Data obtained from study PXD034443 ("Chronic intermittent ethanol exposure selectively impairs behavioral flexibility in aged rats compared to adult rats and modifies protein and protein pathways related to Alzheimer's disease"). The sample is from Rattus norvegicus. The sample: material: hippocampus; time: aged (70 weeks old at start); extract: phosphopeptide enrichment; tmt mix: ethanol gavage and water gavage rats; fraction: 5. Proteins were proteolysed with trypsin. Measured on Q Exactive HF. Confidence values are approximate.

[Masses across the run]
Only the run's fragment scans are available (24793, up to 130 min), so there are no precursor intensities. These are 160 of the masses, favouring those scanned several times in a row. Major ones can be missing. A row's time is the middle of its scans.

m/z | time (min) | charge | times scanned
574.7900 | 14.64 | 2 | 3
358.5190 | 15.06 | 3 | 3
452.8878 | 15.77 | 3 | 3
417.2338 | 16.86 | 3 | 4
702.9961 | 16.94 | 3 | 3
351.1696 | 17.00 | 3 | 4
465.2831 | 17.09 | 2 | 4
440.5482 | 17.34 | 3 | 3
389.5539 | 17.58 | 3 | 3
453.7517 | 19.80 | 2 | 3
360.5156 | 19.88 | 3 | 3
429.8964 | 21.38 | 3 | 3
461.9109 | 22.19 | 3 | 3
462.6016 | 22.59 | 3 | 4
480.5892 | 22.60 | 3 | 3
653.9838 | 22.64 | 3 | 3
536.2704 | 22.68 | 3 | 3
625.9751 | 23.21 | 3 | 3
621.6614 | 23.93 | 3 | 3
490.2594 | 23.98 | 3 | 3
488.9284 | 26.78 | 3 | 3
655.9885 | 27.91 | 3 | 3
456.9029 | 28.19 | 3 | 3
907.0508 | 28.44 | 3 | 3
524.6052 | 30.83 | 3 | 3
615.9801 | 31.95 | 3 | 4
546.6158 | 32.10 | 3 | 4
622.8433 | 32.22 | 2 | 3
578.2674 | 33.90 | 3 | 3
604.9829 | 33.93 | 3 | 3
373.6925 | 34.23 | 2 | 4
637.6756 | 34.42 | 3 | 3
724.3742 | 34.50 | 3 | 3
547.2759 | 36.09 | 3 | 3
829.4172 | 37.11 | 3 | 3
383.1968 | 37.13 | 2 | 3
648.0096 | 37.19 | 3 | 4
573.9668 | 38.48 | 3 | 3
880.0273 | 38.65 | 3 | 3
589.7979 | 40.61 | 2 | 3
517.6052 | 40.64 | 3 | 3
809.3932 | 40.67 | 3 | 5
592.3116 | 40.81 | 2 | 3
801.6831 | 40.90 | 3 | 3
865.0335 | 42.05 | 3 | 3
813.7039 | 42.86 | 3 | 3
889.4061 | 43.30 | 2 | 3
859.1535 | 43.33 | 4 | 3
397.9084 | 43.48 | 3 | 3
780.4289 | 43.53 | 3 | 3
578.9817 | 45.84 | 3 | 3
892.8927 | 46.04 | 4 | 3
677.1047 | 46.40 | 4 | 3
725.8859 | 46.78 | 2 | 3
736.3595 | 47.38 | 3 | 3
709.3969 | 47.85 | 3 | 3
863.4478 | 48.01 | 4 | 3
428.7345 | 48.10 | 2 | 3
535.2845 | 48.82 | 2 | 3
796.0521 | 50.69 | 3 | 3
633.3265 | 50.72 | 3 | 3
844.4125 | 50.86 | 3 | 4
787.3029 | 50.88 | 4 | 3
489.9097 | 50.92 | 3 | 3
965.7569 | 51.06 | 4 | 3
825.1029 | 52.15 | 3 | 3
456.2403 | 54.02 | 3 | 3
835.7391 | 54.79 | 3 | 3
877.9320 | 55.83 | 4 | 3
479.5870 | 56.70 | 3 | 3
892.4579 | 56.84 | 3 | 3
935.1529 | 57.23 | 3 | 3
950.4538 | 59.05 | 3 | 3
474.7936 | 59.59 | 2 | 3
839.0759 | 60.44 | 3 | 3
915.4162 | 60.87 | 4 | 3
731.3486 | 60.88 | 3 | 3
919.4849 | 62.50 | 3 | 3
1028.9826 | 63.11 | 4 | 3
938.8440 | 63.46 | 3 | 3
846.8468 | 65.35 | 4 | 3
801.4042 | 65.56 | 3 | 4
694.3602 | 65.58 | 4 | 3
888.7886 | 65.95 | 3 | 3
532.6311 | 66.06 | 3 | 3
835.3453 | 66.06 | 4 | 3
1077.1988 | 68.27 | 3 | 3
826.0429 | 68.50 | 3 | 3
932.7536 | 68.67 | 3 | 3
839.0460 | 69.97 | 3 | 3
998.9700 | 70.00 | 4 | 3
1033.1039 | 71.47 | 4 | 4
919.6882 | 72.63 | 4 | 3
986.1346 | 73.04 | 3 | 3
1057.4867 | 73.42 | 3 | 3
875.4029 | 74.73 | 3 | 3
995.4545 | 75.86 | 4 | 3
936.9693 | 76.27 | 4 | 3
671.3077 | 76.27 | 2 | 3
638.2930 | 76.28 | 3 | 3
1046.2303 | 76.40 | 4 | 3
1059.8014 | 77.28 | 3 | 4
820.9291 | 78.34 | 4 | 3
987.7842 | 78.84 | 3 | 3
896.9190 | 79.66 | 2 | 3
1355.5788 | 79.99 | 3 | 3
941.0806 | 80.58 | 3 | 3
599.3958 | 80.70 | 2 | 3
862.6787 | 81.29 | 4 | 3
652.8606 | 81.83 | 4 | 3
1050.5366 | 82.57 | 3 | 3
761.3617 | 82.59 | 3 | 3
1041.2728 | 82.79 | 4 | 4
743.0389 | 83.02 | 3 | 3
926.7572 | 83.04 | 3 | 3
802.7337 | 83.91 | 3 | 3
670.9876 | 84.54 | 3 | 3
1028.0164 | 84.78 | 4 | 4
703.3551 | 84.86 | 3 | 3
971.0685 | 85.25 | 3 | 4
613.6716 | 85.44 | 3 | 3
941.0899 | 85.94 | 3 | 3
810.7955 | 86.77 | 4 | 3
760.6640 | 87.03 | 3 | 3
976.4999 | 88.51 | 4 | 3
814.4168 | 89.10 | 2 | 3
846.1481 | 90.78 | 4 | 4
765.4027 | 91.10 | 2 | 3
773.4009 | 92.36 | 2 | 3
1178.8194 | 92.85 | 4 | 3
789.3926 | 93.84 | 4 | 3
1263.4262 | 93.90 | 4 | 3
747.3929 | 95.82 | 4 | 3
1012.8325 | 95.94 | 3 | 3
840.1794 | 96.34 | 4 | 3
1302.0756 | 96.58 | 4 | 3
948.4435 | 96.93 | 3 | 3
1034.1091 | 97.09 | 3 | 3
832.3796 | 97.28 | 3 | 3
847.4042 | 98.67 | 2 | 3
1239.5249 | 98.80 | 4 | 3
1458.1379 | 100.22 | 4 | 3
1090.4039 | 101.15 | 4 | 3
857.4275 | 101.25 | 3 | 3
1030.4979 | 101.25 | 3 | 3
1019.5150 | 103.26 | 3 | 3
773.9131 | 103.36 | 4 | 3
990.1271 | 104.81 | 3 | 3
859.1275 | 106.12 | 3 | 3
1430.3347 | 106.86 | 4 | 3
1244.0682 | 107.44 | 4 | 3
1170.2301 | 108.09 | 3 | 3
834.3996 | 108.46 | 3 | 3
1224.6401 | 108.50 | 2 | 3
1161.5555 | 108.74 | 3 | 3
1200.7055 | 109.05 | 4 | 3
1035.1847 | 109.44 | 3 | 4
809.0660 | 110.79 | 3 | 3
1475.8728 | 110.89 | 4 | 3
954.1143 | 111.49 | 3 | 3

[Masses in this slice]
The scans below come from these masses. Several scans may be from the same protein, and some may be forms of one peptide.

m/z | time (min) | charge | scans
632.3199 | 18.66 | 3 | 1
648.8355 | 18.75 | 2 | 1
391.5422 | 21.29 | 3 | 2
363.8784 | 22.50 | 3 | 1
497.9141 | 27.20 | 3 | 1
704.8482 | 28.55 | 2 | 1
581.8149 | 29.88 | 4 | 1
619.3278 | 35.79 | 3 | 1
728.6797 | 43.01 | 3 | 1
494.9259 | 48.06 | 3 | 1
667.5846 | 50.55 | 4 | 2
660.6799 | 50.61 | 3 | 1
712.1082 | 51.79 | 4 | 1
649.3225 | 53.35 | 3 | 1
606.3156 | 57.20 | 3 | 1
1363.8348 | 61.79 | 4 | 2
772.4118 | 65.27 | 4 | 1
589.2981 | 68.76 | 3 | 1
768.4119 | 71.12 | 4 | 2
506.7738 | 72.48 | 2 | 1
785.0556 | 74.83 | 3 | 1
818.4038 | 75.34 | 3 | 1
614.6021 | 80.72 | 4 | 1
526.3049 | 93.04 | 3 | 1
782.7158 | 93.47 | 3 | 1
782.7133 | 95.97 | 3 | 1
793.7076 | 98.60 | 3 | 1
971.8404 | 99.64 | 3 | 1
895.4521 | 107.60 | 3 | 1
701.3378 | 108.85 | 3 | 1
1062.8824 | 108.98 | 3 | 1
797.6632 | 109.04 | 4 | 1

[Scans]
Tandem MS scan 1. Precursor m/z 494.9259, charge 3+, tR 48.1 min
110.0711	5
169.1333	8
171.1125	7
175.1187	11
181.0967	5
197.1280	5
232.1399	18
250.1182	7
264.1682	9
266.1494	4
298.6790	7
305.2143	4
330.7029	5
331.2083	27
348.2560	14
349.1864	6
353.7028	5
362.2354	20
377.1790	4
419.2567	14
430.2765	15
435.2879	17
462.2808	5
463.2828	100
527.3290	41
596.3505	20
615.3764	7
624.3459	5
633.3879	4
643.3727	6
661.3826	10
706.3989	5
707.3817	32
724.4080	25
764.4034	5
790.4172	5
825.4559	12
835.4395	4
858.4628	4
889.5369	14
Ions assigned:
| m/z | ion |
|---|---|
| 175.1187 | y1 +R |
| 232.1399 | y2 +G |
| 331.2083 | y3 +V |
| 430.2765 | y4 +V |
| 527.3290 | y5 +P |
| 264.1682 | y5(2+) |
| 362.2354 | b1 +(+304.21)-G |
| 463.2828 | b2 +T |
| 661.3826 | b4 +PT |
| 596.3505 | y6-98 |
| 298.6790 | y6-98(2+) |
| 724.4080 | y7-98 |
| 825.4559 | y8-98 |
| 643.3727 | b4-18 |
| 858.4628 | b6-98 |
| 435.2879 | a2 |
| 633.3879 | a4 |
| 169.1333 | internal-PV-28 |
| 197.1280 | internal-PV |
| 305.2143 | whole tag |
Proposed sequence: (+304.21)-GTPTQS(+79.97)PVVGR, probability 0.99
From: Arf-GAP domain and FG repeat-containing protein 1 (Agfg1, Q4KLH5)

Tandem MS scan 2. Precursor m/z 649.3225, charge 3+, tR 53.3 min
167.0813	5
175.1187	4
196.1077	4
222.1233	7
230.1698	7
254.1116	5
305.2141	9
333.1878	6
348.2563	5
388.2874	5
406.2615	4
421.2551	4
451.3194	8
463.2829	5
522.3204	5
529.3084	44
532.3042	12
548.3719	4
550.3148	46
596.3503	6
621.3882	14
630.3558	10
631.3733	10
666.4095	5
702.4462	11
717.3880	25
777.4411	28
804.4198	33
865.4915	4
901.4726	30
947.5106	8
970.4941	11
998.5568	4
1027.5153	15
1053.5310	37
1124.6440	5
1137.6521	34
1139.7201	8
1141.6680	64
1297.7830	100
Ions assigned:
| m/z | ion |
|---|---|
| 175.1187 | y1 +R |
| 333.1878 | y3 +TG |
| 529.3084 | y5 +PV |
| 630.3558 | y6 +T |
| 717.3880 | y7 +S |
| 804.4198 | y8 +S |
| 901.4726 | y9 +P |
| 406.2615 | b1 +(+304.21)-T |
| 463.2829 | b2 +G |
| 550.3148 | b3 +S |
| 777.4411 | b5 +VQ |
| 970.4941 | y10-98 |
| 532.3042 | b3-18 |
| 631.3733 | b4-18 |
| 947.5106 | b7-98 |
| 522.3204 | a3 |
| 305.2141 | whole tag |
Proposed sequence: (+304.21)-TGSVQTS(+79.97)PSSTPVTGR, probability 0.95
From: Regulating synaptic membrane exocytosis protein 2 (Rims2, Q9JIS1)

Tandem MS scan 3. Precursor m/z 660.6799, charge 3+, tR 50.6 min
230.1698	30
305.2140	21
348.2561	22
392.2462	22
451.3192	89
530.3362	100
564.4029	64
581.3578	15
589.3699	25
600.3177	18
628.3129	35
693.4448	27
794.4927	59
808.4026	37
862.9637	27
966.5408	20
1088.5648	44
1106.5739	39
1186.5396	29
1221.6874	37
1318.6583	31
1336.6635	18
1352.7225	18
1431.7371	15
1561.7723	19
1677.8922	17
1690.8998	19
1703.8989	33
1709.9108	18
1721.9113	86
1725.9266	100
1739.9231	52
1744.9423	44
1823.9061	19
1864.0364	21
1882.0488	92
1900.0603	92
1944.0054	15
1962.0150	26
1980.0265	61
Ions assigned:
| m/z | ion |
|---|---|
| 451.3192 | y1 +K(+304.21) |
| 564.4029 | y2 +L |
| 693.4448 | y3 +E |
| 794.4927 | y4 +T |
| 966.5408 | y6 +GD |
| 1352.7225 | y10 |
| 628.3129 | b2 +(+304.21)-RS(+79.97) |
| 1186.5396 | b8 |
| 530.3362 | b2-98 |
| 808.4026 | b4-18 |
| 1088.5648 | b8-98 |
| 1318.6583 | b10-98 |
| 1431.7371 | b11-98 |
| 600.3177 | a2 |
| 1980.0265 | prec |
| 305.2140 | whole tag |
Proposed sequence: (+304.21)-RS(+79.97)PTSTGDTELK(+304.21), probability 0.98
From: MAP/microtubule affinity-regulating kinase 4 (Mark4, D4A6T9)

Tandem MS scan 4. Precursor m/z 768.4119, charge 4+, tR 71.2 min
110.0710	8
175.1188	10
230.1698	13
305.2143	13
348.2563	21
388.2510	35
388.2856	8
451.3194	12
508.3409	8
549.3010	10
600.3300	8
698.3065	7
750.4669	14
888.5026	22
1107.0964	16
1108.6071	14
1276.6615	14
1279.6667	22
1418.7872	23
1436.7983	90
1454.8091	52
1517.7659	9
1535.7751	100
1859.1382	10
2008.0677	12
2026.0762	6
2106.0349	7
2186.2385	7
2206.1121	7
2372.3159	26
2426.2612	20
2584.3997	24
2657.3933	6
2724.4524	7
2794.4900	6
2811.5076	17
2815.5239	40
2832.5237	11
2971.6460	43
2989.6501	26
Ions assigned:
| m/z | ion |
|---|---|
| 451.3194 | y1 +K(+304.21) |
| 508.3409 | y2 +G |
| 750.4669 | y4 +LE |
| 1859.1382 | y8 |
| 698.3065 | b3 +(+304.21)-T(+79.97)PN(+0.98) |
| 600.3300 | b3-98 |
| 305.2143 | whole tag |
Proposed sequence: (+304.21)-T(+79.97)PN(+0.98)GPNMDK(+304.21)K(+304.21)EDLEGK(+304.21), probability 0.70; alternatively something unlisted, probability 0.30
From: Heat shock protein 105 kDa (Hsph1, Q66HA8), if the peptide is right

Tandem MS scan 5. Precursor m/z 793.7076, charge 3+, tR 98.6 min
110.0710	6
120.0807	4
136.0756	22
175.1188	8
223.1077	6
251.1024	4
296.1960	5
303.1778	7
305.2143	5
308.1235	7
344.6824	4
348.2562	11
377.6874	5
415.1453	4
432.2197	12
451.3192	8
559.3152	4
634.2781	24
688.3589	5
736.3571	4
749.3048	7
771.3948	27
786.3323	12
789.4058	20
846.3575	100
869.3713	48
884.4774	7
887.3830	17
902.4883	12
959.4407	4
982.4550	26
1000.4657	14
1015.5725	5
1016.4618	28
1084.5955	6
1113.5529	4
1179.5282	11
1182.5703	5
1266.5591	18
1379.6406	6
Ions assigned:
| m/z | ion |
|---|---|
| 175.1188 | y1 +R |
| 303.1778 | y2 +Q |
| 432.2197 | y3 +E |
| 634.2781 | y5 +SD |
| 749.3048 | y6 +D |
| 846.3575 | y7 +P |
| 959.4407 | y8 +I |
| 1016.4618 | y9 +G |
| 1179.5282 | y10 +Y |
| 1266.5591 | y11 +S |
| 1379.6406 | y12 +I |
| 786.3323 | b4 |
| 887.3830 | b5 +T |
| 1000.4657 | b6 +L |
| 1113.5529 | b7 +I |
| 559.3152 | b3-98 |
| 688.3589 | b4-98 |
| 789.4058 | b5-98 |
| 869.3713 | b5-18 |
| 902.4883 | b6-98 |
| 982.4550 | b6-18 |
| 1015.5725 | b7-98 |
| 1182.5703 | b8-18 |
| 348.2562 | a1 |
| 223.1077 | internal-SY-28 |
| 251.1024 | internal-SY |
| 308.1235 | internal-SYG |
| 415.1453 | internal-PDSD |
| 136.0756 | imm Y |
| 305.2143 | whole tag |
Proposed sequence: (+304.21)-AS(+79.97)NETLISYGIPDSDEQR, probability 0.99
From: Uncharacterized protein (Spata33, A6IZW5)

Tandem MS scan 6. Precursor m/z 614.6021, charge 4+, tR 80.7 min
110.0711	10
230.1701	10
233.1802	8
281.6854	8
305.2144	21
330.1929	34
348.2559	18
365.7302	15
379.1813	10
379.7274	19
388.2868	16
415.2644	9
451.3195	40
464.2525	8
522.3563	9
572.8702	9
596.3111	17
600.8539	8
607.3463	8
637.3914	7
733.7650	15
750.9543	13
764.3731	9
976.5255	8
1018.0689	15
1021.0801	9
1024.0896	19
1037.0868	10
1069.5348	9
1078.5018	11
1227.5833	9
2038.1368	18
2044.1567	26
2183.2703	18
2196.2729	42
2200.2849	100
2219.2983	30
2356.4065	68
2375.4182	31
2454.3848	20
Ions assigned:
| m/z | ion |
|---|---|
| 451.3195 | y1 +K(+304.21) |
| 572.8702 | y4(2+) +NFK(+304.21) |
| 637.3914 | y5(2+) +E |
| 750.9543 | y7(2+) +NL |
| 379.1813 | b3(2+) +(+304.21)-RES(+79.97) |
| 1069.5348 | b6 +VVN |
| 330.1929 | b3-98(2+) |
| 379.7274 | b4-98(2+) |
| 607.3463 | b8-98(2+) |
| 305.2144 | whole tag |
Proposed sequence: (+304.21)-RES(+79.97)VVNLENFK(+304.21)K(+304.21), probability 0.99
From: RCG57827, isoform CRA_b (rCG_57827, A6J5H9)

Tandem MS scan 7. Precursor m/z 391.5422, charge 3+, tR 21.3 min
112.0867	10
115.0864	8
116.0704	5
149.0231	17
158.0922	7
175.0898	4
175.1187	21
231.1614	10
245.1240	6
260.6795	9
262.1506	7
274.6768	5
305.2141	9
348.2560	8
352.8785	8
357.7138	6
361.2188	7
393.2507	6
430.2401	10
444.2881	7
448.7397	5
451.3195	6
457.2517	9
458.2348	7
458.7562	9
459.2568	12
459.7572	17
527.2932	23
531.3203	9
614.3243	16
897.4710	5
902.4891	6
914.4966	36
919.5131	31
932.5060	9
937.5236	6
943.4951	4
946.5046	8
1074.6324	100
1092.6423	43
Ions assigned:
| m/z | ion |
|---|---|
| 175.1187 | y1 +R |
| 262.1506 | y2 +S |
| 361.2188 | y3 +V |
| 231.1614 | b1(2+) +(+304.21)-R |
| 274.6768 | b2(2+) +S |
| 158.0922 | y1-17 |
| 245.1240 | y2-17 |
| 430.2401 | y4-98 |
| 527.2932 | y5-98 |
| 614.3243 | y6-98 |
| 531.3203 | b2-17 |
| 357.7138 | b4-98(2+) |
| 112.0867 | imm R-17 |
| 305.2141 | whole tag |
Proposed sequence: (+304.21)-RSPS(+79.97)VSR, probability 0.80; alternatively something unlisted, probability 0.20
From: Regulating synaptic membrane exocytosis protein 2 (Rims2, Q9JIS1), if the peptide is right

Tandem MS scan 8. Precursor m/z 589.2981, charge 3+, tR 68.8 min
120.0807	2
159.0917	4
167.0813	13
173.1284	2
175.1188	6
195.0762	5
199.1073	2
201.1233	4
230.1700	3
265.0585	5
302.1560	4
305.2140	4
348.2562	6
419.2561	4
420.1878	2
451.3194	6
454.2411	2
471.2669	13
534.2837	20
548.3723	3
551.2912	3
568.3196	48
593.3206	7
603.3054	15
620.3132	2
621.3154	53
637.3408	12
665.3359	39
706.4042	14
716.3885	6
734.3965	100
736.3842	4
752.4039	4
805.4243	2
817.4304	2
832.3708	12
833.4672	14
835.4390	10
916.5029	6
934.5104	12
Ions assigned:
| m/z | ion |
|---|---|
| 175.1188 | y1 +R |
| 471.2669 | y4 +PQA |
| 568.3196 | y5 +P |
| 832.3708 | y7 +PS(+79.97) |
| 419.2561 | b1 +(+304.21)-N |
| 534.2837 | b2 +D |
| 621.3154 | b3 +S |
| 734.3965 | b4 +I |
| 833.4672 | b5 +V |
| 934.5104 | b6 +T |
| 454.2411 | y4-17 |
| 551.2912 | y5-17 |
| 637.3408 | y6-98 |
| 835.4390 | y8-98 |
| 603.3054 | b3-18 |
| 716.3885 | b4-18 |
| 916.5029 | b6-18 |
| 593.3206 | a3 |
| 706.4042 | a4 |
| 173.1284 | internal-SI-28 |
| 199.1073 | internal-TP |
| 201.1233 | internal-SI |
| 265.0585 | internal-PS(+79.97) |
| 305.2140 | whole tag |
Proposed sequence: (+304.21)-NDSIVTPS(+79.97)PPQAR, probability 0.85; alternatively (+304.21)-NDSIVT(+79.97)PSPPQAR, probability 0.15
Positional isomers that this scan does not fully resolve.
From: Mitochondrial fission factor (Mff, A0A0G2K8F3)

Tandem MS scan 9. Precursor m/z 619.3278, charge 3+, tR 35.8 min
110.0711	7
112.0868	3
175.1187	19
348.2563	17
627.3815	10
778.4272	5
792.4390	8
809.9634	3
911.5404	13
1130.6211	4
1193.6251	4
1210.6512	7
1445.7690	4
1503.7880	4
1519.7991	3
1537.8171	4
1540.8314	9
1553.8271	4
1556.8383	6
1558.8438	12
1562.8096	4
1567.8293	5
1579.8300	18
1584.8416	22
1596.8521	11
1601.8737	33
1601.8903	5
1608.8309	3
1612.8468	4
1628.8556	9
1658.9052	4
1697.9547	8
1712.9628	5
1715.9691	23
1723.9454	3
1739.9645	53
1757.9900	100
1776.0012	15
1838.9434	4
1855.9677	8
Ions assigned:
| m/z | ion |
|---|---|
| 175.1187 | y1 +R |
| 627.3815 | y5 |
| 911.5404 | y7 +QR |
| 1210.6512 | y10-98 |
| 792.4390 | b11-98(2+) |
| 1855.9677 | prec |
| 112.0868 | imm R-17 |
Proposed sequence: (+304.21)-SRS(+79.97)TEQRPLLER, probability 0.40; alternatively (+304.21)-S(+79.97)RSTEQRPLLER, probability 0.30; alternatively (+304.21)-SRST(+79.97)EQRPLLER, probability 0.20
Positional isomers that this scan does not fully resolve.
From: Regulating synaptic membrane exocytosis protein 2 (Rims2, Q9JIS1)

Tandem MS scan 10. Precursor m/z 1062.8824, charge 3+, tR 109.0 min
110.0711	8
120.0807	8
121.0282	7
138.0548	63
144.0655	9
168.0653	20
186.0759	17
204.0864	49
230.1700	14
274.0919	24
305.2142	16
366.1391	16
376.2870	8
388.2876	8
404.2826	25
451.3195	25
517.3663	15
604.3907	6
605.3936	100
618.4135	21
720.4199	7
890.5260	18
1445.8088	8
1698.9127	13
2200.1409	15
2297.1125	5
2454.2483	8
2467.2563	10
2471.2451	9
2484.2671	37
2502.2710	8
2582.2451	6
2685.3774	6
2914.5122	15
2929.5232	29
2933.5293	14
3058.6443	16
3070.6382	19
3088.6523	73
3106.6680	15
Ions assigned:
| m/z | ion |
|---|---|
| 451.3195 | y1 +K(+304.21) |
| 605.3936 | y3 +PG |
| 720.4199 | y4 +D |
| 890.5260 | y6 +GL |
| 404.2826 | b1 +(+304.21)-V |
| 517.3663 | b2 +L |
| 618.4135 | b3 +T |
| 2297.1125 | b17 |
| 2582.2451 | b20 +GLD |
| 2471.2451 | y20-98 |
| 2685.3774 | y22-98 |
| 2484.2671 | b20-98 |
| 376.2870 | a1 |
| 305.2142 | whole tag |
Proposed sequence: (+304.21)-VLTPT(+79.97)QVMNRPSSISWDGLDPGK(+304.21), probability 0.55; alternatively (+304.21)-VLTPTQVMNRPSSIS(+79.97)WDGLDPGK(+304.21), probability 0.20; alternatively (+304.21)-VLTPTQVMNRPSS(+79.97)ISWDGLDPGK(+304.21), probability 0.10; alternatively (+304.21)-VLTPTQVMNRPS(+79.97)SISWDGLDPGK(+304.21), probability 0.05
Positional isomers that this scan does not fully resolve.
From: Phosphatidylethanolamine-binding protein 1 (Pebp1, P31044)

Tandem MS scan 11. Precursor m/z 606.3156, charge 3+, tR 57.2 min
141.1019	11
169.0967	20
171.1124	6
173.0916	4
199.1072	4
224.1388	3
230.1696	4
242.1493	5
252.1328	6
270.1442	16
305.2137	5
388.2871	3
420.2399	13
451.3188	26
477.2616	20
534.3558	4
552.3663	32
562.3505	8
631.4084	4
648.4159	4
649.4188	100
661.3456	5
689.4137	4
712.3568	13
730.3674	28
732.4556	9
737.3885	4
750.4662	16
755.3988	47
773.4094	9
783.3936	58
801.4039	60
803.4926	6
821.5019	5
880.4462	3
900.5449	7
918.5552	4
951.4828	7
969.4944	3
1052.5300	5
Ions assigned:
| m/z | ion |
|---|---|
| 451.3188 | y1 +K(+304.21) |
| 552.3663 | y2 +T |
| 649.4188 | y3 +P |
| 750.4662 | y4 +T |
| 821.5019 | y5 +A |
| 918.5552 | y6 +P |
| 420.2399 | b1 +(+304.21)-D |
| 477.2616 | b2 +G |
| 661.3456 | b4 +PS |
| 534.3558 | y2-18 |
| 631.4084 | y3-18 |
| 732.4556 | y4-18 |
| 803.4926 | y5-18 |
| 900.5449 | y6-18 |
| 730.3674 | b5-98 |
| 801.4039 | b6-98 |
| 969.4944 | b8-98 |
| 141.1019 | internal-AP-28 |
| 169.0967 | internal-AP |
| 171.1124 | internal-TP-28 |
| 173.0916 | internal-AT |
| 199.1072 | internal-TP |
| 252.1328 | internal-PAT-18 |
| 270.1442 | internal-PAT |
| 305.2137 | whole tag |
Proposed sequence: (+304.21)-DGPSS(+79.97)APATPTK(+304.21), probability 0.98
From: Deubiquitinating protein VCPIP1 (Vcpip1, Q8CF97)

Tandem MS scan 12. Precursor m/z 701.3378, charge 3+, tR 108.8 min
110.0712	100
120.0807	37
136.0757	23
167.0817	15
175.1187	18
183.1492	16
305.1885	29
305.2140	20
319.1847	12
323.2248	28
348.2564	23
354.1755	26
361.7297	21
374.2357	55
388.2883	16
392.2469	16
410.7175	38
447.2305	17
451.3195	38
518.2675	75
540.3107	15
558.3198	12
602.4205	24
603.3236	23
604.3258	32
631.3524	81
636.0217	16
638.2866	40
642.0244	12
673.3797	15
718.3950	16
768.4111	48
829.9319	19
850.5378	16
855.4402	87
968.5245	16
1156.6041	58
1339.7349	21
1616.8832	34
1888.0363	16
Ions assigned:
| m/z | ion |
|---|---|
| 175.1187 | y1 +R |
| 447.2305 | y5 |
| 518.2675 | y6 +A |
| 631.3524 | y7 +L |
| 768.4111 | y8 +H |
| 855.4402 | y9 +S |
| 968.5245 | y10 +L |
| 1156.6041 | y12 +ST |
| 638.2866 | b3-98 |
| 110.0712 | imm H |
| 305.2140 | whole tag |
Proposed sequence: (+304.21)-S(+79.97)PS(+79.97)PISTLSHLAGSAGR, probability 0.85; alternatively (+304.21)-S(+79.97)PSPIS(+79.97)TLSHLAGSAGR, probability 0.05
Positional isomers that this scan does not fully resolve.
From: Metabotropic glutamate receptor 5 (Grm5, P31424)

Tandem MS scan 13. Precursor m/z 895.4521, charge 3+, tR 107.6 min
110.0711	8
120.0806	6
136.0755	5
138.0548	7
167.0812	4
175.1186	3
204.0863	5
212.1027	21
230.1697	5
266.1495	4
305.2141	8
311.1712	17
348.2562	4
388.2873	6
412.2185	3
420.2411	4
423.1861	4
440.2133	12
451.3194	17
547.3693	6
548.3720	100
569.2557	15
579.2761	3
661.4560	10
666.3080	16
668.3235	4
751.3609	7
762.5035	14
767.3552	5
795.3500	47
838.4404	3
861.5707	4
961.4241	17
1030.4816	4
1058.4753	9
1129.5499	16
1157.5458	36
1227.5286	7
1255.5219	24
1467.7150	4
Ions assigned:
| m/z | ion |
|---|---|
| 451.3194 | y1 +K(+304.21) |
| 548.3720 | y2 +P |
| 661.4560 | y3 +L |
| 762.5035 | y4 +T |
| 861.5707 | y5 +V |
| 420.2411 | b1 +(+304.21)-D |
| 666.3080 | b3 +MD |
| 795.3500 | b4 +E |
| 1255.5219 | b8 |
| 961.4241 | b6-98 |
| 1058.4753 | b7-98 |
| 1157.5458 | b8-98 |
| 1467.7150 | b11-98 |
| 767.3552 | a4 |
| 1227.5286 | a8 |
| 212.1027 | internal-PN |
| 311.1712 | internal-VPN |
| 440.2133 | internal-PNVE |
| 569.2557 | internal-PNVEE |
| 668.3235 | internal-PNVEEV |
| 305.2141 | whole tag |
Proposed sequence: (+304.21)-DMDEPS(+79.97)PVPNVEEVTLPK(+304.21), probability 0.99
From: SWI/SNF related, matrix associated, actin dependent regulator of chromatin, subfamily c, member 2 (Smarcc2, D4A510)

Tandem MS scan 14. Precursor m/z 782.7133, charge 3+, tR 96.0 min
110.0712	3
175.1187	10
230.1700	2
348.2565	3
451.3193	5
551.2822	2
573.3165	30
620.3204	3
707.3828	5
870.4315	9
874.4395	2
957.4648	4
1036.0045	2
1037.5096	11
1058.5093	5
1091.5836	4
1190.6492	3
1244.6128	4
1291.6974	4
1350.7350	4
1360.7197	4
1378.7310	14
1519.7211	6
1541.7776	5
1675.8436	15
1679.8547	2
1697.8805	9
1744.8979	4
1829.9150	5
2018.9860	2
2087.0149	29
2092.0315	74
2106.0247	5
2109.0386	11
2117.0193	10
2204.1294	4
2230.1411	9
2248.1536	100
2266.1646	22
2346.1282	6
Ions assigned:
| m/z | ion |
|---|---|
| 175.1187 | y1 +R |
| 573.3165 | y5 |
| 551.2822 | b2 +(+304.21)-MD |
| 707.3828 | b3 +R |
| 1091.5836 | b7 |
| 1190.6492 | b8 +V |
| 1291.6974 | b9 +T |
| 1378.7310 | b10 +S |
| 870.4315 | y8-98 |
| 957.4648 | y9-98 |
| 1058.5093 | y10-98 |
| 1244.6128 | y12-98 |
| 1541.7776 | y15-98 |
| 1697.8805 | y16-98 |
| 874.4395 | b5-17 |
| 1360.7197 | b10-18 |
| 1675.8436 | b13-98 |
| 1829.9150 | b15-98 |
| 1350.7350 | a10 |
| 2346.1282 | prec |
Proposed sequence: (+304.21)-MDRPSISVTSPMS(+79.97)PGMLR, probability 0.99
From: Regulating synaptic membrane exocytosis protein 2 (Rims2, Q9JIS1)

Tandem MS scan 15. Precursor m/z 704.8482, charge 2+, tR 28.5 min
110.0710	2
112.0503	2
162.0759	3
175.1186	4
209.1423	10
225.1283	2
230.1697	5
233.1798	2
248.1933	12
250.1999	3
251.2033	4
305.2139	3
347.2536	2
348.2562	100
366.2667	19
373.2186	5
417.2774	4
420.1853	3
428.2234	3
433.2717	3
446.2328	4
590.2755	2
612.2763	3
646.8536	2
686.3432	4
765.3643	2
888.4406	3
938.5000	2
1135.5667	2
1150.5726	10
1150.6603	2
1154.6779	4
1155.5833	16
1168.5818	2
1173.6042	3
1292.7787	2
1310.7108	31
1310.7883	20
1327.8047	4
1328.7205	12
Ions assigned:
| m/z | ion |
|---|---|
| 175.1186 | y1 +R |
| 373.2186 | y3 +PT |
| 433.2717 | b1 +(+304.21)-Q |
| 765.3643 | y7-98 |
| 938.5000 | b6-98 |
| 110.0710 | imm H |
| 305.2139 | whole tag |
Proposed sequence: (+304.21)-QLHGES(+79.97)PTR, probability 0.90
From: Regulating synaptic membrane exocytosis protein 2 (Rims2, Q9JIS1)

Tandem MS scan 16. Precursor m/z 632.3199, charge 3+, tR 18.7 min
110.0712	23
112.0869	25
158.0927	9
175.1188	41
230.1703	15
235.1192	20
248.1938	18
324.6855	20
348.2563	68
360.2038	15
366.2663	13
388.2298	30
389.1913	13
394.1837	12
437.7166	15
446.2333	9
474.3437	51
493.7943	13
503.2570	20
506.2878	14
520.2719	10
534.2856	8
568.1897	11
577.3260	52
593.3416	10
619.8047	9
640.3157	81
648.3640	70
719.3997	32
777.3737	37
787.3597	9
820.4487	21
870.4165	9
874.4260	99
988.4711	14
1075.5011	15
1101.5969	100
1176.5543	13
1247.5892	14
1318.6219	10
Ions assigned:
| m/z | ion |
|---|---|
| 175.1188 | y1 +R |
| 388.2298 | y3 +NV |
| 503.2570 | y4 +D |
| 640.3157 | y5 +H |
| 777.3737 | y6 +H |
| 389.1913 | y6(2+) |
| 874.4260 | y7 +P |
| 437.7166 | y7(2+) |
| 988.4711 | y8 +N |
| 1075.5011 | y9 +S |
| 1176.5543 | y10 +T |
| 1247.5892 | y11 +A |
| 1318.6219 | y12 +A |
| 506.2878 | b3 +(+304.21)-GGS |
| 577.3260 | b4 +A |
| 648.3640 | b5 +A |
| 719.3997 | b6 +A |
| 820.4487 | b7 +T |
| 158.0927 | y1-17 |
| 619.8047 | b11-17(2+) |
| 235.1192 | internal-PH |
| 110.0712 | imm H |
| 112.0869 | imm R-17 |
Proposed sequence: (+304.21)-GGSAAATSNPHHDNVR, probability 0.99
From: Mitochondrial fission factor (Mff, A0A0G2K8F3)

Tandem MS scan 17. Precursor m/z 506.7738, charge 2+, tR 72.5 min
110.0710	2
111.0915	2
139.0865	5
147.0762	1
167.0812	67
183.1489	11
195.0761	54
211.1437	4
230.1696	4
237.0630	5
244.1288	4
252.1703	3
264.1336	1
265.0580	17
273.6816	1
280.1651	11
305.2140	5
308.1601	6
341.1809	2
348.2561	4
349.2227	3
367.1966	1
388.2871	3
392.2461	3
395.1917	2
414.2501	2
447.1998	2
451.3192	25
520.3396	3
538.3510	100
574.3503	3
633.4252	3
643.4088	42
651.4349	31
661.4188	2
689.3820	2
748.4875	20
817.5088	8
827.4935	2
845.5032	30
Ions assigned: no ion series assigned
Proposed sequence: no reliable match

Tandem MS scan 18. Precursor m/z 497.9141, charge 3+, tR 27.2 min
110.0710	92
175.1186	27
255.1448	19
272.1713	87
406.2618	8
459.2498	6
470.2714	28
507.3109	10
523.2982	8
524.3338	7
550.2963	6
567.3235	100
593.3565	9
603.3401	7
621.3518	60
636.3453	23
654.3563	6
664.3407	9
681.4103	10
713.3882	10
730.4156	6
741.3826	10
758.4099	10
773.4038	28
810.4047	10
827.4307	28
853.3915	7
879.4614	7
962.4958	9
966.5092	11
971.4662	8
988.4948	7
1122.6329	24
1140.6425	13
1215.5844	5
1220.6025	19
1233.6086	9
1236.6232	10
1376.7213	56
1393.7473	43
Ions assigned:
| m/z | ion |
|---|---|
| 175.1186 | y1 +R |
| 272.1713 | y2 +P |
| 470.2714 | y4 +PT |
| 567.3235 | y5 +P |
| 406.2618 | b1 +(+304.21)-T |
| 507.3109 | b2 +T |
| 621.3518 | b3 +N |
| 758.4099 | b4 +H |
| 255.1448 | y2-17 |
| 550.2963 | y5-17 |
| 636.3453 | y6-98 |
| 773.4038 | y7-98 |
| 988.4948 | y9-98 |
| 603.3401 | b3-18 |
| 741.3826 | b4-17 |
| 827.4307 | b5-98 |
| 593.3565 | a3 |
| 730.4156 | a4 |
| 110.0710 | imm H |
Proposed sequence: (+304.21)-TTNHS(+79.97)PPTPR, probability 0.99
From: Regulating synaptic membrane exocytosis protein 2 (Rims2, Q9JIS1)

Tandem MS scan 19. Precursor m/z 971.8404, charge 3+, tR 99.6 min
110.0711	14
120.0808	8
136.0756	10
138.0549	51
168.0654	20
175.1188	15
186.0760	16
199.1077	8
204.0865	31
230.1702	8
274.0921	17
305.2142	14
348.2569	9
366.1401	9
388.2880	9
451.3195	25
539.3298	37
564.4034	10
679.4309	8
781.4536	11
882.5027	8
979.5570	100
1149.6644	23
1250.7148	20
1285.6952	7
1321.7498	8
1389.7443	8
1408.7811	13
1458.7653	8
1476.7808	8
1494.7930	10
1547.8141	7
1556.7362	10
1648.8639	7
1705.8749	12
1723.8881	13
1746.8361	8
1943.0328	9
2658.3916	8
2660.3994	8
Ions assigned:
| m/z | ion |
|---|---|
| 175.1188 | y1 +R |
| 539.3298 | y5 |
| 781.4536 | y7 +LE |
| 882.5027 | y8 +T |
| 979.5570 | y9 +P |
| 1149.6644 | y11 +GL |
| 1250.7148 | y12 +T |
| 1321.7498 | y13 +A |
| 1408.7811 | y14 +S |
| 1494.7930 | b11-98 |
| 1746.8361 | b13-18 |
| 1723.8881 | b14-98 |
| 199.1077 | internal-PT |
| 305.2142 | whole tag |
Proposed sequence: (+304.21)-RVSS(+79.97)TWTTTTSATGLPTLEPAPVR, probability 0.25; alternatively (+304.21)-RVS(+79.97)STWTTTTSATGLPTLEPAPVR, probability 0.15; alternatively (+304.21)-RVSSTWT(+79.97)TTTSATGLPTLEPAPVR, probability 0.15; alternatively (+304.21)-RVSSTWTT(+79.97)TTSATGLPTLEPAPVR, probability 0.10; alternatively something unlisted, probability 0.35
Positional isomers that this scan does not fully resolve.
From: cGMP-inhibited 3',5'-cyclic phosphodiesterase 3A (Pde3a, Q62865), if the peptide is right

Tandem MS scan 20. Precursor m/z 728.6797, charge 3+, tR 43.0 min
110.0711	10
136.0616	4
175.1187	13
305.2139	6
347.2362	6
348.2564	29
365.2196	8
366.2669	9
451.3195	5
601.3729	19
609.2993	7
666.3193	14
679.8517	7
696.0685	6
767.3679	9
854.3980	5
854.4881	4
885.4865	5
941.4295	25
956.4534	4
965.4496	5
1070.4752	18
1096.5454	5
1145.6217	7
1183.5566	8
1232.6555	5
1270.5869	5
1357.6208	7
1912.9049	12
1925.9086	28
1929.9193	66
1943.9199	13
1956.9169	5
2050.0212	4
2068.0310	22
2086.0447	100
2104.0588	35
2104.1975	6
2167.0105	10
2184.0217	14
Ions assigned:
| m/z | ion |
|---|---|
| 175.1187 | y1 +R |
| 609.2993 | y5 |
| 666.3193 | y6 +G |
| 767.3679 | y7 +T |
| 854.3980 | y8 +S |
| 941.4295 | y9 +S |
| 1070.4752 | y10 +E |
| 1183.5566 | y11 +L |
| 1270.5869 | y12 +S |
| 1357.6208 | y13 +S |
| 601.3729 | b3-98 |
| 365.2196 | b4-98(2+) |
| 1096.5454 | b7-18 |
| 1145.6217 | b8-98 |
| 1232.6555 | b9-98 |
| 2184.0217 | prec |
| 305.2139 | whole tag |
Proposed sequence: (+304.21)-RAS(+79.97)QSSLESSTGPSYSR, probability 0.98
From: Regulating synaptic membrane exocytosis protein 2 (Rims2, Q9JIS1)

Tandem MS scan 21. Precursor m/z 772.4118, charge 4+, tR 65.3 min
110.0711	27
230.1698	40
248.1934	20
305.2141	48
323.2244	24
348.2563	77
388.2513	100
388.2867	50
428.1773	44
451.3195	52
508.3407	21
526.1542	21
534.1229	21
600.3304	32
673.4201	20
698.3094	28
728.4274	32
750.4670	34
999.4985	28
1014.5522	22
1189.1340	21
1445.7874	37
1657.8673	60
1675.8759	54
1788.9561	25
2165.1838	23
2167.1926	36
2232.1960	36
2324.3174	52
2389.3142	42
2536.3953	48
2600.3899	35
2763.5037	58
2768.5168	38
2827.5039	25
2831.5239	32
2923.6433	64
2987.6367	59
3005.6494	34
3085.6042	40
Ions assigned:
| m/z | ion |
|---|---|
| 451.3195 | y1 +K(+304.21) |
| 508.3407 | y2 +G |
| 750.4670 | y4 +LE |
| 2389.3142 | y13 |
| 698.3094 | b3 +(+304.21)-T(+79.97)PN(+0.98) |
| 600.3304 | b3-98 |
| 305.2141 | whole tag |
Proposed sequence: (+304.21)-T(+79.97)PN(+0.98)GPNM(+15.99)DK(+304.21)K(+304.21)EDLEGK(+304.21), probability 0.70; alternatively something unlisted, probability 0.30
From: Heat shock protein 105 kDa (Hsph1, Q66HA8), if the peptide is right

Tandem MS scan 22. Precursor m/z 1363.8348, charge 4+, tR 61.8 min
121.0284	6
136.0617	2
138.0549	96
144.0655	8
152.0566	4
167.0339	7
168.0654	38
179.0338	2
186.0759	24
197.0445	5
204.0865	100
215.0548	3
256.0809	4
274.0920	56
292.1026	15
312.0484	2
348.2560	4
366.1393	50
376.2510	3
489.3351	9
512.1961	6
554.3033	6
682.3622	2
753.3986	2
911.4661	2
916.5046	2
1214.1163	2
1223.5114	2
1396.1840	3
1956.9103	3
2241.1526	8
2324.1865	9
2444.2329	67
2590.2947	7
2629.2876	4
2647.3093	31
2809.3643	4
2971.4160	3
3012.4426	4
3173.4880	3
Ions assigned:
| m/z | ion |
|---|---|
| 554.3033 | y5 |
| 682.3622 | y7 +GA |
| 753.3986 | y8 +A |
| 911.4661 | y10 +SA |
| 376.2510 | b1 +(+304.21)-A |
| 489.3351 | b2 +L |
| 916.5046 | b7 |
| 348.2560 | a1 |
| 138.0549 | HexNAc fragment |
| 144.0655 | HexNAc fragment |
| 168.0654 | HexNAc-2H2O |
| 186.0759 | HexNAc-H2O |
| 204.0865 | HexNAc |
| 274.0920 | NeuAc-H2O |
| 292.1026 | NeuAc |
| 366.1393 | HexHexNAc |
| 512.1961 | HexHexNAcFuc |
| 2241.1526 | Y0 |
| 2444.2329 | Y1 |
| 2590.2947 | Y1+Fuc |
| 2647.3093 | Y2 |
| 2809.3643 | Y3 |
| 2971.4160 | Y4 |
Proposed sequence: (+304.21)-ALPGGTDN(+3210.14)ASAASAAGAPGPQR with an M+1 precursor, probability 0.90
From: Neuronal pentraxin receptor (Nptxr, O35764)

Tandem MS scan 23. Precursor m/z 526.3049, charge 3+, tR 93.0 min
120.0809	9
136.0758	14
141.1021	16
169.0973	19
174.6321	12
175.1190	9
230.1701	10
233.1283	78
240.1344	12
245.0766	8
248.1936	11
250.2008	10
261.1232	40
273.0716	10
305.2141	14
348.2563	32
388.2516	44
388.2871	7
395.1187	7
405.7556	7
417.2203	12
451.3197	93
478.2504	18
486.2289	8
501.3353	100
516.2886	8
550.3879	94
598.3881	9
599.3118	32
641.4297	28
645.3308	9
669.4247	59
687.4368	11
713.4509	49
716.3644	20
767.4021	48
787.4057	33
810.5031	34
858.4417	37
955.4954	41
Ions assigned:
| m/z | ion |
|---|---|
| 451.3197 | y1 +K(+304.21) |
| 550.3879 | y2 +V |
| 713.4509 | y3 +Y |
| 810.5031 | y4 +P |
| 405.7556 | y4(2+) |
| 486.2289 | b1 +(+304.21)-T(+79.97) |
| 599.3118 | b2 +L |
| 767.4021 | b4 +PA |
| 501.3353 | b2-98 |
| 598.3881 | b3-98 |
| 669.4247 | b4-98 |
| 141.1021 | internal-PA-28 |
| 169.0973 | internal-PA |
| 233.1283 | internal-PY-28 |
| 261.1232 | internal-PY |
| 136.0758 | imm Y |
| 305.2141 | whole tag |
Proposed sequence: (+304.21)-T(+79.97)LPAPYVK(+304.21), probability 0.99
From: Regulating synaptic membrane exocytosis protein 2 (Rims2, Q9JIS1)

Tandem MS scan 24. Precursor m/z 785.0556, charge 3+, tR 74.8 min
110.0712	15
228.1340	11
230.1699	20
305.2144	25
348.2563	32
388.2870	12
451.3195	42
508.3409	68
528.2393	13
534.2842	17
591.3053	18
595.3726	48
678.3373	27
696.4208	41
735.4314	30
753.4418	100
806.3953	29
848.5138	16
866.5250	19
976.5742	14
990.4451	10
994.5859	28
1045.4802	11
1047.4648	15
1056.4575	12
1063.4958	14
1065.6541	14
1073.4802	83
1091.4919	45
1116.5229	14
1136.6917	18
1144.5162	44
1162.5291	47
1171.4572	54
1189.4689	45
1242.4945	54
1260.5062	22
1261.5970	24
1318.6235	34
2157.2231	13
Ions assigned:
| m/z | ion |
|---|---|
| 451.3195 | y1 +K(+304.21) |
| 508.3409 | y2 +G |
| 595.3726 | y3 +S |
| 696.4208 | y4 +T |
| 753.4418 | y5 +G |
| 866.5250 | y6 +L |
| 994.5859 | y8 +GA |
| 534.2842 | b2 +(+304.21)-ND |
| 591.3053 | b3 +G |
| 678.3373 | b4 +S |
| 806.3953 | b5 +Q |
| 1189.4689 | b8 +S(+79.97)DT |
| 1260.5062 | b9 +A |
| 735.4314 | y5-18 |
| 848.5138 | y6-18 |
| 976.5742 | y8-18 |
| 990.4451 | b7-98 |
| 1091.4919 | b8-98 |
| 1171.4572 | b8-18 |
| 1162.5291 | b9-98 |
| 1242.4945 | b9-18 |
| 1261.5970 | b10-98 |
| 1318.6235 | b11-98 |
| 228.1340 | internal-AVG |
| 305.2144 | whole tag |
Proposed sequence: (+304.21)-NDGSQS(+79.97)DTAVGALGTSGK(+304.21), probability 0.99
From: Regulating synaptic membrane exocytosis protein 2 (Rims2, Q9JIS1)

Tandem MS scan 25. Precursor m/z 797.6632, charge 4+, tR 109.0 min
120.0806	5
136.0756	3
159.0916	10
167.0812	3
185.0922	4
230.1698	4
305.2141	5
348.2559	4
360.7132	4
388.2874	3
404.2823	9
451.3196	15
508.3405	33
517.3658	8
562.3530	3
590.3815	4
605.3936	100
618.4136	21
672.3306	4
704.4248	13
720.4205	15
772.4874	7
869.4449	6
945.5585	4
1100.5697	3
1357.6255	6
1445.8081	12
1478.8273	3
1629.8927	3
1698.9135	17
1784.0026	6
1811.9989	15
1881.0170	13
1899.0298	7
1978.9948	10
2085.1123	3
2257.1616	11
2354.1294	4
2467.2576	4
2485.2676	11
Ions assigned:
| m/z | ion |
|---|---|
| 451.3196 | y1 +K(+304.21) |
| 508.3405 | y2 +G |
| 605.3936 | y3 +P |
| 720.4205 | y4 +D |
| 360.7132 | y4(2+) |
| 404.2823 | b1 +(+304.21)-V |
| 517.3658 | b2 +L |
| 618.4136 | b3 +T |
| 945.5585 | b6 +PTQ(+0.98) |
| 1445.8081 | b10 |
| 2354.1294 | y18-18 |
| 1698.9135 | b13-98 |
| 1811.9989 | b14-98 |
| 1899.0298 | b15-98 |
| 1978.9948 | b15-18 |
| 2085.1123 | b16-98 |
| 1100.5697 | b17-98(2+) |
| 2257.1616 | b18-98 |
| 2485.2676 | b20-98 |
| 159.0916 | imm W |
| 305.2141 | whole tag |
Proposed sequence: (+304.21)-VLTPTQ(+0.98)VMNRPS(+79.97)SISWDGLDPGK(+304.21), probability 0.75; alternatively (+304.21)-VLTPTQVMN(+0.98)RPS(+79.97)SISWDGLDPGK(+304.21), probability 0.15
From: Phosphatidylethanolamine-binding protein 1 (Pebp1, P31044)

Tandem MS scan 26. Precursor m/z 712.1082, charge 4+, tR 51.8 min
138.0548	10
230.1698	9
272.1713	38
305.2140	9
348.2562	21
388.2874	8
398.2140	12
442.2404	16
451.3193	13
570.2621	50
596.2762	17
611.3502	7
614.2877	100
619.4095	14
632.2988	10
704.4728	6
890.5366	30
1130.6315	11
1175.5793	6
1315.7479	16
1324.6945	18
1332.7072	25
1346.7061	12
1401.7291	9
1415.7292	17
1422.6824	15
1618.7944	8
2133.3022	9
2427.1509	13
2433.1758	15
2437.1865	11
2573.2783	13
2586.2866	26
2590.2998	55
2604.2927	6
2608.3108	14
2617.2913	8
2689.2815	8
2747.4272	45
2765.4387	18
Ions assigned:
| m/z | ion |
|---|---|
| 272.1713 | y2 +PR |
| 704.4728 | y3 +K(+304.21) |
| 890.5366 | y5 +GE |
| 1332.7072 | y9 |
| 1130.6315 | b4 |
| 1346.7061 | b6 +TD |
| 1401.7291 | y10-98 |
| 1415.7292 | b7-98 |
| 305.2140 | whole tag |
Proposed sequence: (+304.21)-YK(+304.21)DDTDS(+79.97)PTEDGEK(+304.21)PR, probability 0.90
From: E3 ubiquitin-protein ligase MGRN1 (Mgrn1, Q5XIQ4)

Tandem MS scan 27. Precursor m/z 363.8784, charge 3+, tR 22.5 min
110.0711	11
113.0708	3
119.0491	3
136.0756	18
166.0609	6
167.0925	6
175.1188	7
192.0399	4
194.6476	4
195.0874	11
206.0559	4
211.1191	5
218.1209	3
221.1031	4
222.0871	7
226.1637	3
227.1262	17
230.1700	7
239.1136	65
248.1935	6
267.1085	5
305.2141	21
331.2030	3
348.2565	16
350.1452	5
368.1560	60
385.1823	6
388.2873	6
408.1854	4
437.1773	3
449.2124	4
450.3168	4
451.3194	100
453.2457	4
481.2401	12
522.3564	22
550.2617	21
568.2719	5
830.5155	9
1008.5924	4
Ions assigned:
| m/z | ion |
|---|---|
| 451.3194 | y1 +K(+304.21) |
| 226.1637 | y1(2+) |
| 522.3564 | y2 +A |
| 239.1136 | b2 +TH |
| 368.1560 | b3 +E |
| 481.2401 | b4 +I |
| 568.2719 | b5 +S |
| 221.1031 | b2-18 |
| 350.1452 | b3-18 |
| 550.2617 | b5-18 |
| 211.1191 | a2 |
| 453.2457 | a4 |
| 267.1085 | internal-HE |
| 110.0711 | imm H |
| 305.2141 | whole tag |
Proposed sequence: THEISAK(+304.21), probability 0.98
From: Heat shock protein 105 kDa (Hsph1, Q66HA8)

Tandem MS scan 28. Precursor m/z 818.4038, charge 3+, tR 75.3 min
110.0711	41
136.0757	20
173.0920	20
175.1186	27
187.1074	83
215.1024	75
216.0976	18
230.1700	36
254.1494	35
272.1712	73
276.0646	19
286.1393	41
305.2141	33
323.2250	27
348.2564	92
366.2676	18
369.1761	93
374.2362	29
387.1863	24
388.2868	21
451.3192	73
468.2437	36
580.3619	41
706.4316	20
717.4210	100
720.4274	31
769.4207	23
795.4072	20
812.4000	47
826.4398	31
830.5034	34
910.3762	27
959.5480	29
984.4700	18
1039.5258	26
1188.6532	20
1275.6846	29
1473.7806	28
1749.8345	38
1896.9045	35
Ions assigned:
| m/z | ion |
|---|---|
| 451.3192 | y1 +K(+304.21) |
| 580.3619 | y2 +E |
| 717.4210 | y3 +H |
| 830.5034 | y4 +I |
| 959.5480 | y5 +E |
| 1188.6532 | y7 +TQ |
| 1275.6846 | y8 +S |
| 795.4072 | y11(2+) +DAQ |
| 1749.8345 | y12 +C(+57.02) |
| 1896.9045 | y13 +F |
| 984.4700 | y14(2+) +A |
| 215.1024 | b2 +DV |
| 286.1393 | b3 +A |
| 387.1863 | b4 +T |
| 369.1761 | b4-18 |
| 468.2437 | b5-18 |
| 187.1074 | a2 |
| 812.4000 | prec-18(3+) |
| 173.0920 | internal-AT |
| 216.0976 | internal-QS |
| 276.0646 | internal-C(+57.02)D |
| 110.0711 | imm H |
| 305.2141 | whole tag |
Proposed sequence: DVATVAFC(+57.02)DAQSTQEIHEK(+304.21), probability 0.99
From: C-terminal-binding protein 1 (Ctbp1, Q9Z2F5)

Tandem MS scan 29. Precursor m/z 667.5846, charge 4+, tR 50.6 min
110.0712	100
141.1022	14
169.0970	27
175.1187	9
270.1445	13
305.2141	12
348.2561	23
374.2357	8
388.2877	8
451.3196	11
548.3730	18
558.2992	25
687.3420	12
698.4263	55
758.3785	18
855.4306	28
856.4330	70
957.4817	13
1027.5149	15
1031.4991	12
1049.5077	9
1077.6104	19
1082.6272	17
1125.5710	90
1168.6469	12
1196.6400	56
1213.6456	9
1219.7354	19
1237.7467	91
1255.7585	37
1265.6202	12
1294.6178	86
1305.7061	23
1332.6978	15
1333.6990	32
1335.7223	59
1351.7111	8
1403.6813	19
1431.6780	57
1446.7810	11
Ions assigned:
| m/z | ion |
|---|---|
| 175.1187 | y1 +R |
| 558.2992 | y5 |
| 687.3420 | y6 +E |
| 758.3785 | y7 +A |
| 855.4306 | y8 +P |
| 1027.5149 | y10 +AT |
| 856.4330 | b13(2+) |
| 698.4263 | b4-98 |
| 1049.5077 | b7-18 |
| 1332.6978 | b10-98 |
| 270.1445 | internal-PAT |
| 110.0712 | imm H |
| 305.2141 | whole tag |
Proposed sequence: (+304.21)-RPAS(+79.97)PSSPEHLPATPAESPAQR, probability 0.80; alternatively (+304.21)-RPASPSS(+79.97)PEHLPATPAESPAQR, probability 0.10; alternatively something unlisted, probability 0.10
Positional isomers that this scan does not fully resolve.
From: SDS3 homolog, SIN3A corepressor complex component (Suds3, M0RBT5)

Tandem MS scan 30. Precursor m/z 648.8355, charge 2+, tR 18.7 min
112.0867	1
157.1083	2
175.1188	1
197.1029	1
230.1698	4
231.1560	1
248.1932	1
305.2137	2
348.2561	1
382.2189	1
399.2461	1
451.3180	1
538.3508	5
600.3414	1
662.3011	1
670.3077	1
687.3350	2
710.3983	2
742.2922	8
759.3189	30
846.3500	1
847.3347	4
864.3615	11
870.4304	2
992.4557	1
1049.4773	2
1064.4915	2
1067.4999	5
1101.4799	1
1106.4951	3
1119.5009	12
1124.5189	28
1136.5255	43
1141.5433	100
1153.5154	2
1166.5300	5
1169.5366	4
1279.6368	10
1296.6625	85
Ions assigned:
| m/z | ion |
|---|---|
| 451.3180 | y1 +K(+304.21) |
| 538.3508 | y2 +S |
| 710.3983 | y4 +GD |
| 870.4304 | y5 +C(+57.02) |
| 759.3189 | b7 |
| 846.3500 | b8 +S |
| 197.1029 | b2-17 |
| 742.2922 | b7-17 |
| 1296.6625 | prec |
| 112.0867 | imm R-17 |
| 305.2137 | whole tag |
Proposed sequence: RGNVC(+57.02)GDSK(+304.21), probability 0.80; alternatively something unlisted, probability 0.20
From: Elongation factor 1-alpha 2 (Eef1a2, P62632), if the peptide is right

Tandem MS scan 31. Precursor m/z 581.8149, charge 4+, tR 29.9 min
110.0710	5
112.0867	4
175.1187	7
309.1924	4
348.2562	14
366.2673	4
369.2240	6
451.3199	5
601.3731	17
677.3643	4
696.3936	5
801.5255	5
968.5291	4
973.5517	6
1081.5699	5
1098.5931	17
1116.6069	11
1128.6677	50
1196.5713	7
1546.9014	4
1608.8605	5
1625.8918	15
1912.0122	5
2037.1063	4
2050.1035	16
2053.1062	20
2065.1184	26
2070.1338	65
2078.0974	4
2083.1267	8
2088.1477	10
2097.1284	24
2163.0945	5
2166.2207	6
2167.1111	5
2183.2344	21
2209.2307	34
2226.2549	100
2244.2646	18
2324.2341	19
Ions assigned:
| m/z | ion |
|---|---|
| 175.1187 | y1 +R |
| 369.2240 | y3 +PP |
| 801.5255 | y4 +K(+304.21) |
| 1128.6677 | y7 +PTE |
| 1625.8918 | y11 |
| 1196.5713 | b7 |
| 1608.8605 | y11-17 |
| 601.3731 | b3-98 |
| 1098.5931 | b7-98 |
| 2324.2341 | prec |
| 112.0867 | imm R-17 |
Proposed sequence: (+304.21)-RGT(+79.97)PERDPTEK(+304.21)PPR, probability 0.90
From: Zinc finger protein 622 like 1 (Zfp622l1, A0ABK0LLS1)

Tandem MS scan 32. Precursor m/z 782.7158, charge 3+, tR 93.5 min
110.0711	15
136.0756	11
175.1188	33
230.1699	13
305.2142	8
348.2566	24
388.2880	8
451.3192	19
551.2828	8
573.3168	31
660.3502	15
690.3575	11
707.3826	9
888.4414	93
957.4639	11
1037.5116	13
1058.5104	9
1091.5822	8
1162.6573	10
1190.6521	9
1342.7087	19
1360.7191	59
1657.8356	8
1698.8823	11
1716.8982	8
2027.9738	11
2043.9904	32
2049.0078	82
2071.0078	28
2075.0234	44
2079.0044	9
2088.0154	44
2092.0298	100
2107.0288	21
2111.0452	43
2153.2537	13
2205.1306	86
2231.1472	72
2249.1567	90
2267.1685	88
The same precursor as scan 14, but 2 min earlier. A modification may sit on another residue here, which would move the fragments between the two sites. Recurring here: that scan's b2, b3, b7, b8, y1 and y5.
Ions assigned:
| m/z | ion |
|---|---|
| 175.1188 | y1 +R |
| 573.3168 | y5 |
| 660.3502 | y6 +S |
| 888.4414 | y8 +PM |
| 551.2828 | b2 +(+304.21)-MD |
| 707.3826 | b3 +R |
| 1091.5822 | b7 |
| 1190.6521 | b8 +V |
| 957.4639 | y9-98 |
| 1058.5104 | y10-98 |
| 690.3575 | b3-17 |
| 1360.7191 | b10-98 |
| 1162.6573 | a8 |
| 305.2142 | whole tag |
Proposed sequence: (+304.21)-MDRPSISVTS(+79.97)PMSPGMLR, probability 0.95
From: Regulating synaptic membrane exocytosis protein 2 (Rims2, Q9JIS1)

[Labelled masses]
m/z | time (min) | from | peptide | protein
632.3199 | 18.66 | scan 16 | (+304.21)-GGSAAATSNPHHDNVR | Mff
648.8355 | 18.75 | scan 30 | RGNVC(+57.02)GDSK(+304.21) (uncertain) | Eef1a2, if the peptide is right
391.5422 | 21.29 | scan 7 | (+304.21)-RSPS(+79.97)VSR (uncertain) | Rims2, if the peptide is right
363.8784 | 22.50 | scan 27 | THEISAK(+304.21) | Hsph1
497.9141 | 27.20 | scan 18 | (+304.21)-TTNHS(+79.97)PPTPR | Rims2
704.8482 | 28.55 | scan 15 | (+304.21)-QLHGES(+79.97)PTR | Rims2
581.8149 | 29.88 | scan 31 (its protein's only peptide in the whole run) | (+304.21)-RGT(+79.97)PERDPTEK(+304.21)PPR | Zfp622l1 (rests on one peptide)
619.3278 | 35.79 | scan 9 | (+304.21)-SRS(+79.97)TEQRPLLER (site uncertain) | Rims2
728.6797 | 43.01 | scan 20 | (+304.21)-RAS(+79.97)QSSLESSTGPSYSR | Rims2
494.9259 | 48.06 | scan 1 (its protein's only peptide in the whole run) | (+304.21)-GTPTQS(+79.97)PVVGR | Agfg1 (rests on one peptide)
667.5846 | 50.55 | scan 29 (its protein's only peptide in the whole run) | (+304.21)-RPAS(+79.97)PSSPEHLPATPAESPAQR (site uncertain) | Suds3 (rests on one peptide)
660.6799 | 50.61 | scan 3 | (+304.21)-RS(+79.97)PTSTGDTELK(+304.21) | Mark4
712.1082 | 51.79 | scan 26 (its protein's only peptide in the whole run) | (+304.21)-YK(+304.21)DDTDS(+79.97)PTEDGEK(+304.21)PR | Mgrn1 (rests on one peptide)
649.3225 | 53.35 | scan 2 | (+304.21)-TGSVQTS(+79.97)PSSTPVTGR | Rims2
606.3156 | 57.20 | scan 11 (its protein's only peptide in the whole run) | (+304.21)-DGPSS(+79.97)APATPTK(+304.21) | Vcpip1 (rests on one peptide)
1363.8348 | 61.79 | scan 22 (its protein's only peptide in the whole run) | (+304.21)-ALPGGTDN(+3210.14)ASAASAAGAPGPQR with an M+1 precursor | Nptxr (rests on one peptide)
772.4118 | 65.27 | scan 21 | (+304.21)-T(+79.97)PN(+0.98)GPNM(+15.99)DK(+304.21)K(+304.21)EDLEGK(+304.21) (uncertain) | Hsph1, if the peptide is right
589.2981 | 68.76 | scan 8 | (+304.21)-NDSIVTPS(+79.97)PPQAR (site uncertain) | Mff
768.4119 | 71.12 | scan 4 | (+304.21)-T(+79.97)PN(+0.98)GPNMDK(+304.21)K(+304.21)EDLEGK(+304.21) (uncertain) | Hsph1, if the peptide is right
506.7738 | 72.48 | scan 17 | no label | -
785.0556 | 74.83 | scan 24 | (+304.21)-NDGSQS(+79.97)DTAVGALGTSGK(+304.21) | Rims2
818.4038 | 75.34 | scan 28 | DVATVAFC(+57.02)DAQSTQEIHEK(+304.21) | Ctbp1
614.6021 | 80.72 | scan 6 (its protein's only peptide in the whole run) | (+304.21)-RES(+79.97)VVNLENFK(+304.21)K(+304.21) | RCG57827, isoform CRA_b (A6J5H9) (rests on one peptide)
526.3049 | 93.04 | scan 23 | (+304.21)-T(+79.97)LPAPYVK(+304.21) | Rims2
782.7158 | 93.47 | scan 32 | (+304.21)-MDRPSISVTS(+79.97)PMSPGMLR | Rims2
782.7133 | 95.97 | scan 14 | (+304.21)-MDRPSISVTSPMS(+79.97)PGMLR | Rims2
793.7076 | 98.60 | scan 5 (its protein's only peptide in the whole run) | (+304.21)-AS(+79.97)NETLISYGIPDSDEQR | Spata33 (rests on one peptide)
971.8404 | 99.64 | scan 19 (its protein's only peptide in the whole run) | (+304.21)-RVSS(+79.97)TWTTTTSATGLPTLEPAPVR (only a guess) | Pde3a, if the peptide is right (rests on one peptide)
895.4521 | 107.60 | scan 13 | (+304.21)-DMDEPS(+79.97)PVPNVEEVTLPK(+304.21) | Smarcc2
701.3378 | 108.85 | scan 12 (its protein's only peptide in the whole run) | (+304.21)-S(+79.97)PS(+79.97)PISTLSHLAGSAGR (site uncertain) | Grm5 (rests on one peptide)
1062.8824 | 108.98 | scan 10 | (+304.21)-VLTPT(+79.97)QVMNRPSSISWDGLDPGK(+304.21) (site uncertain) | Pebp1
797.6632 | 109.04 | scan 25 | (+304.21)-VLTPTQ(+0.98)VMNRPS(+79.97)SISWDGLDPGK(+304.21) (uncertain) | Pebp1

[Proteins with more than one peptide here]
- Scans 2, 9, 14, 15, 18, 20, 23, 24 and 32: 8 peptides of Regulating synaptic membrane exocytosis protein 2 (Rims2, Q9JIS1). These scans cover residues 428-437, 704-721, 889-897, 1048-1059, 1100-1115, 1271-1288, 1434-1441 and 1538-1554 of its 1555 residues. Scan 7 may belong here too.
- Scans 8 and 16: 2 peptides of Mitochondrial fission factor (Mff, A0A0G2K8F3). These scans cover residues 170-182 and 242-257 of its 328 residues.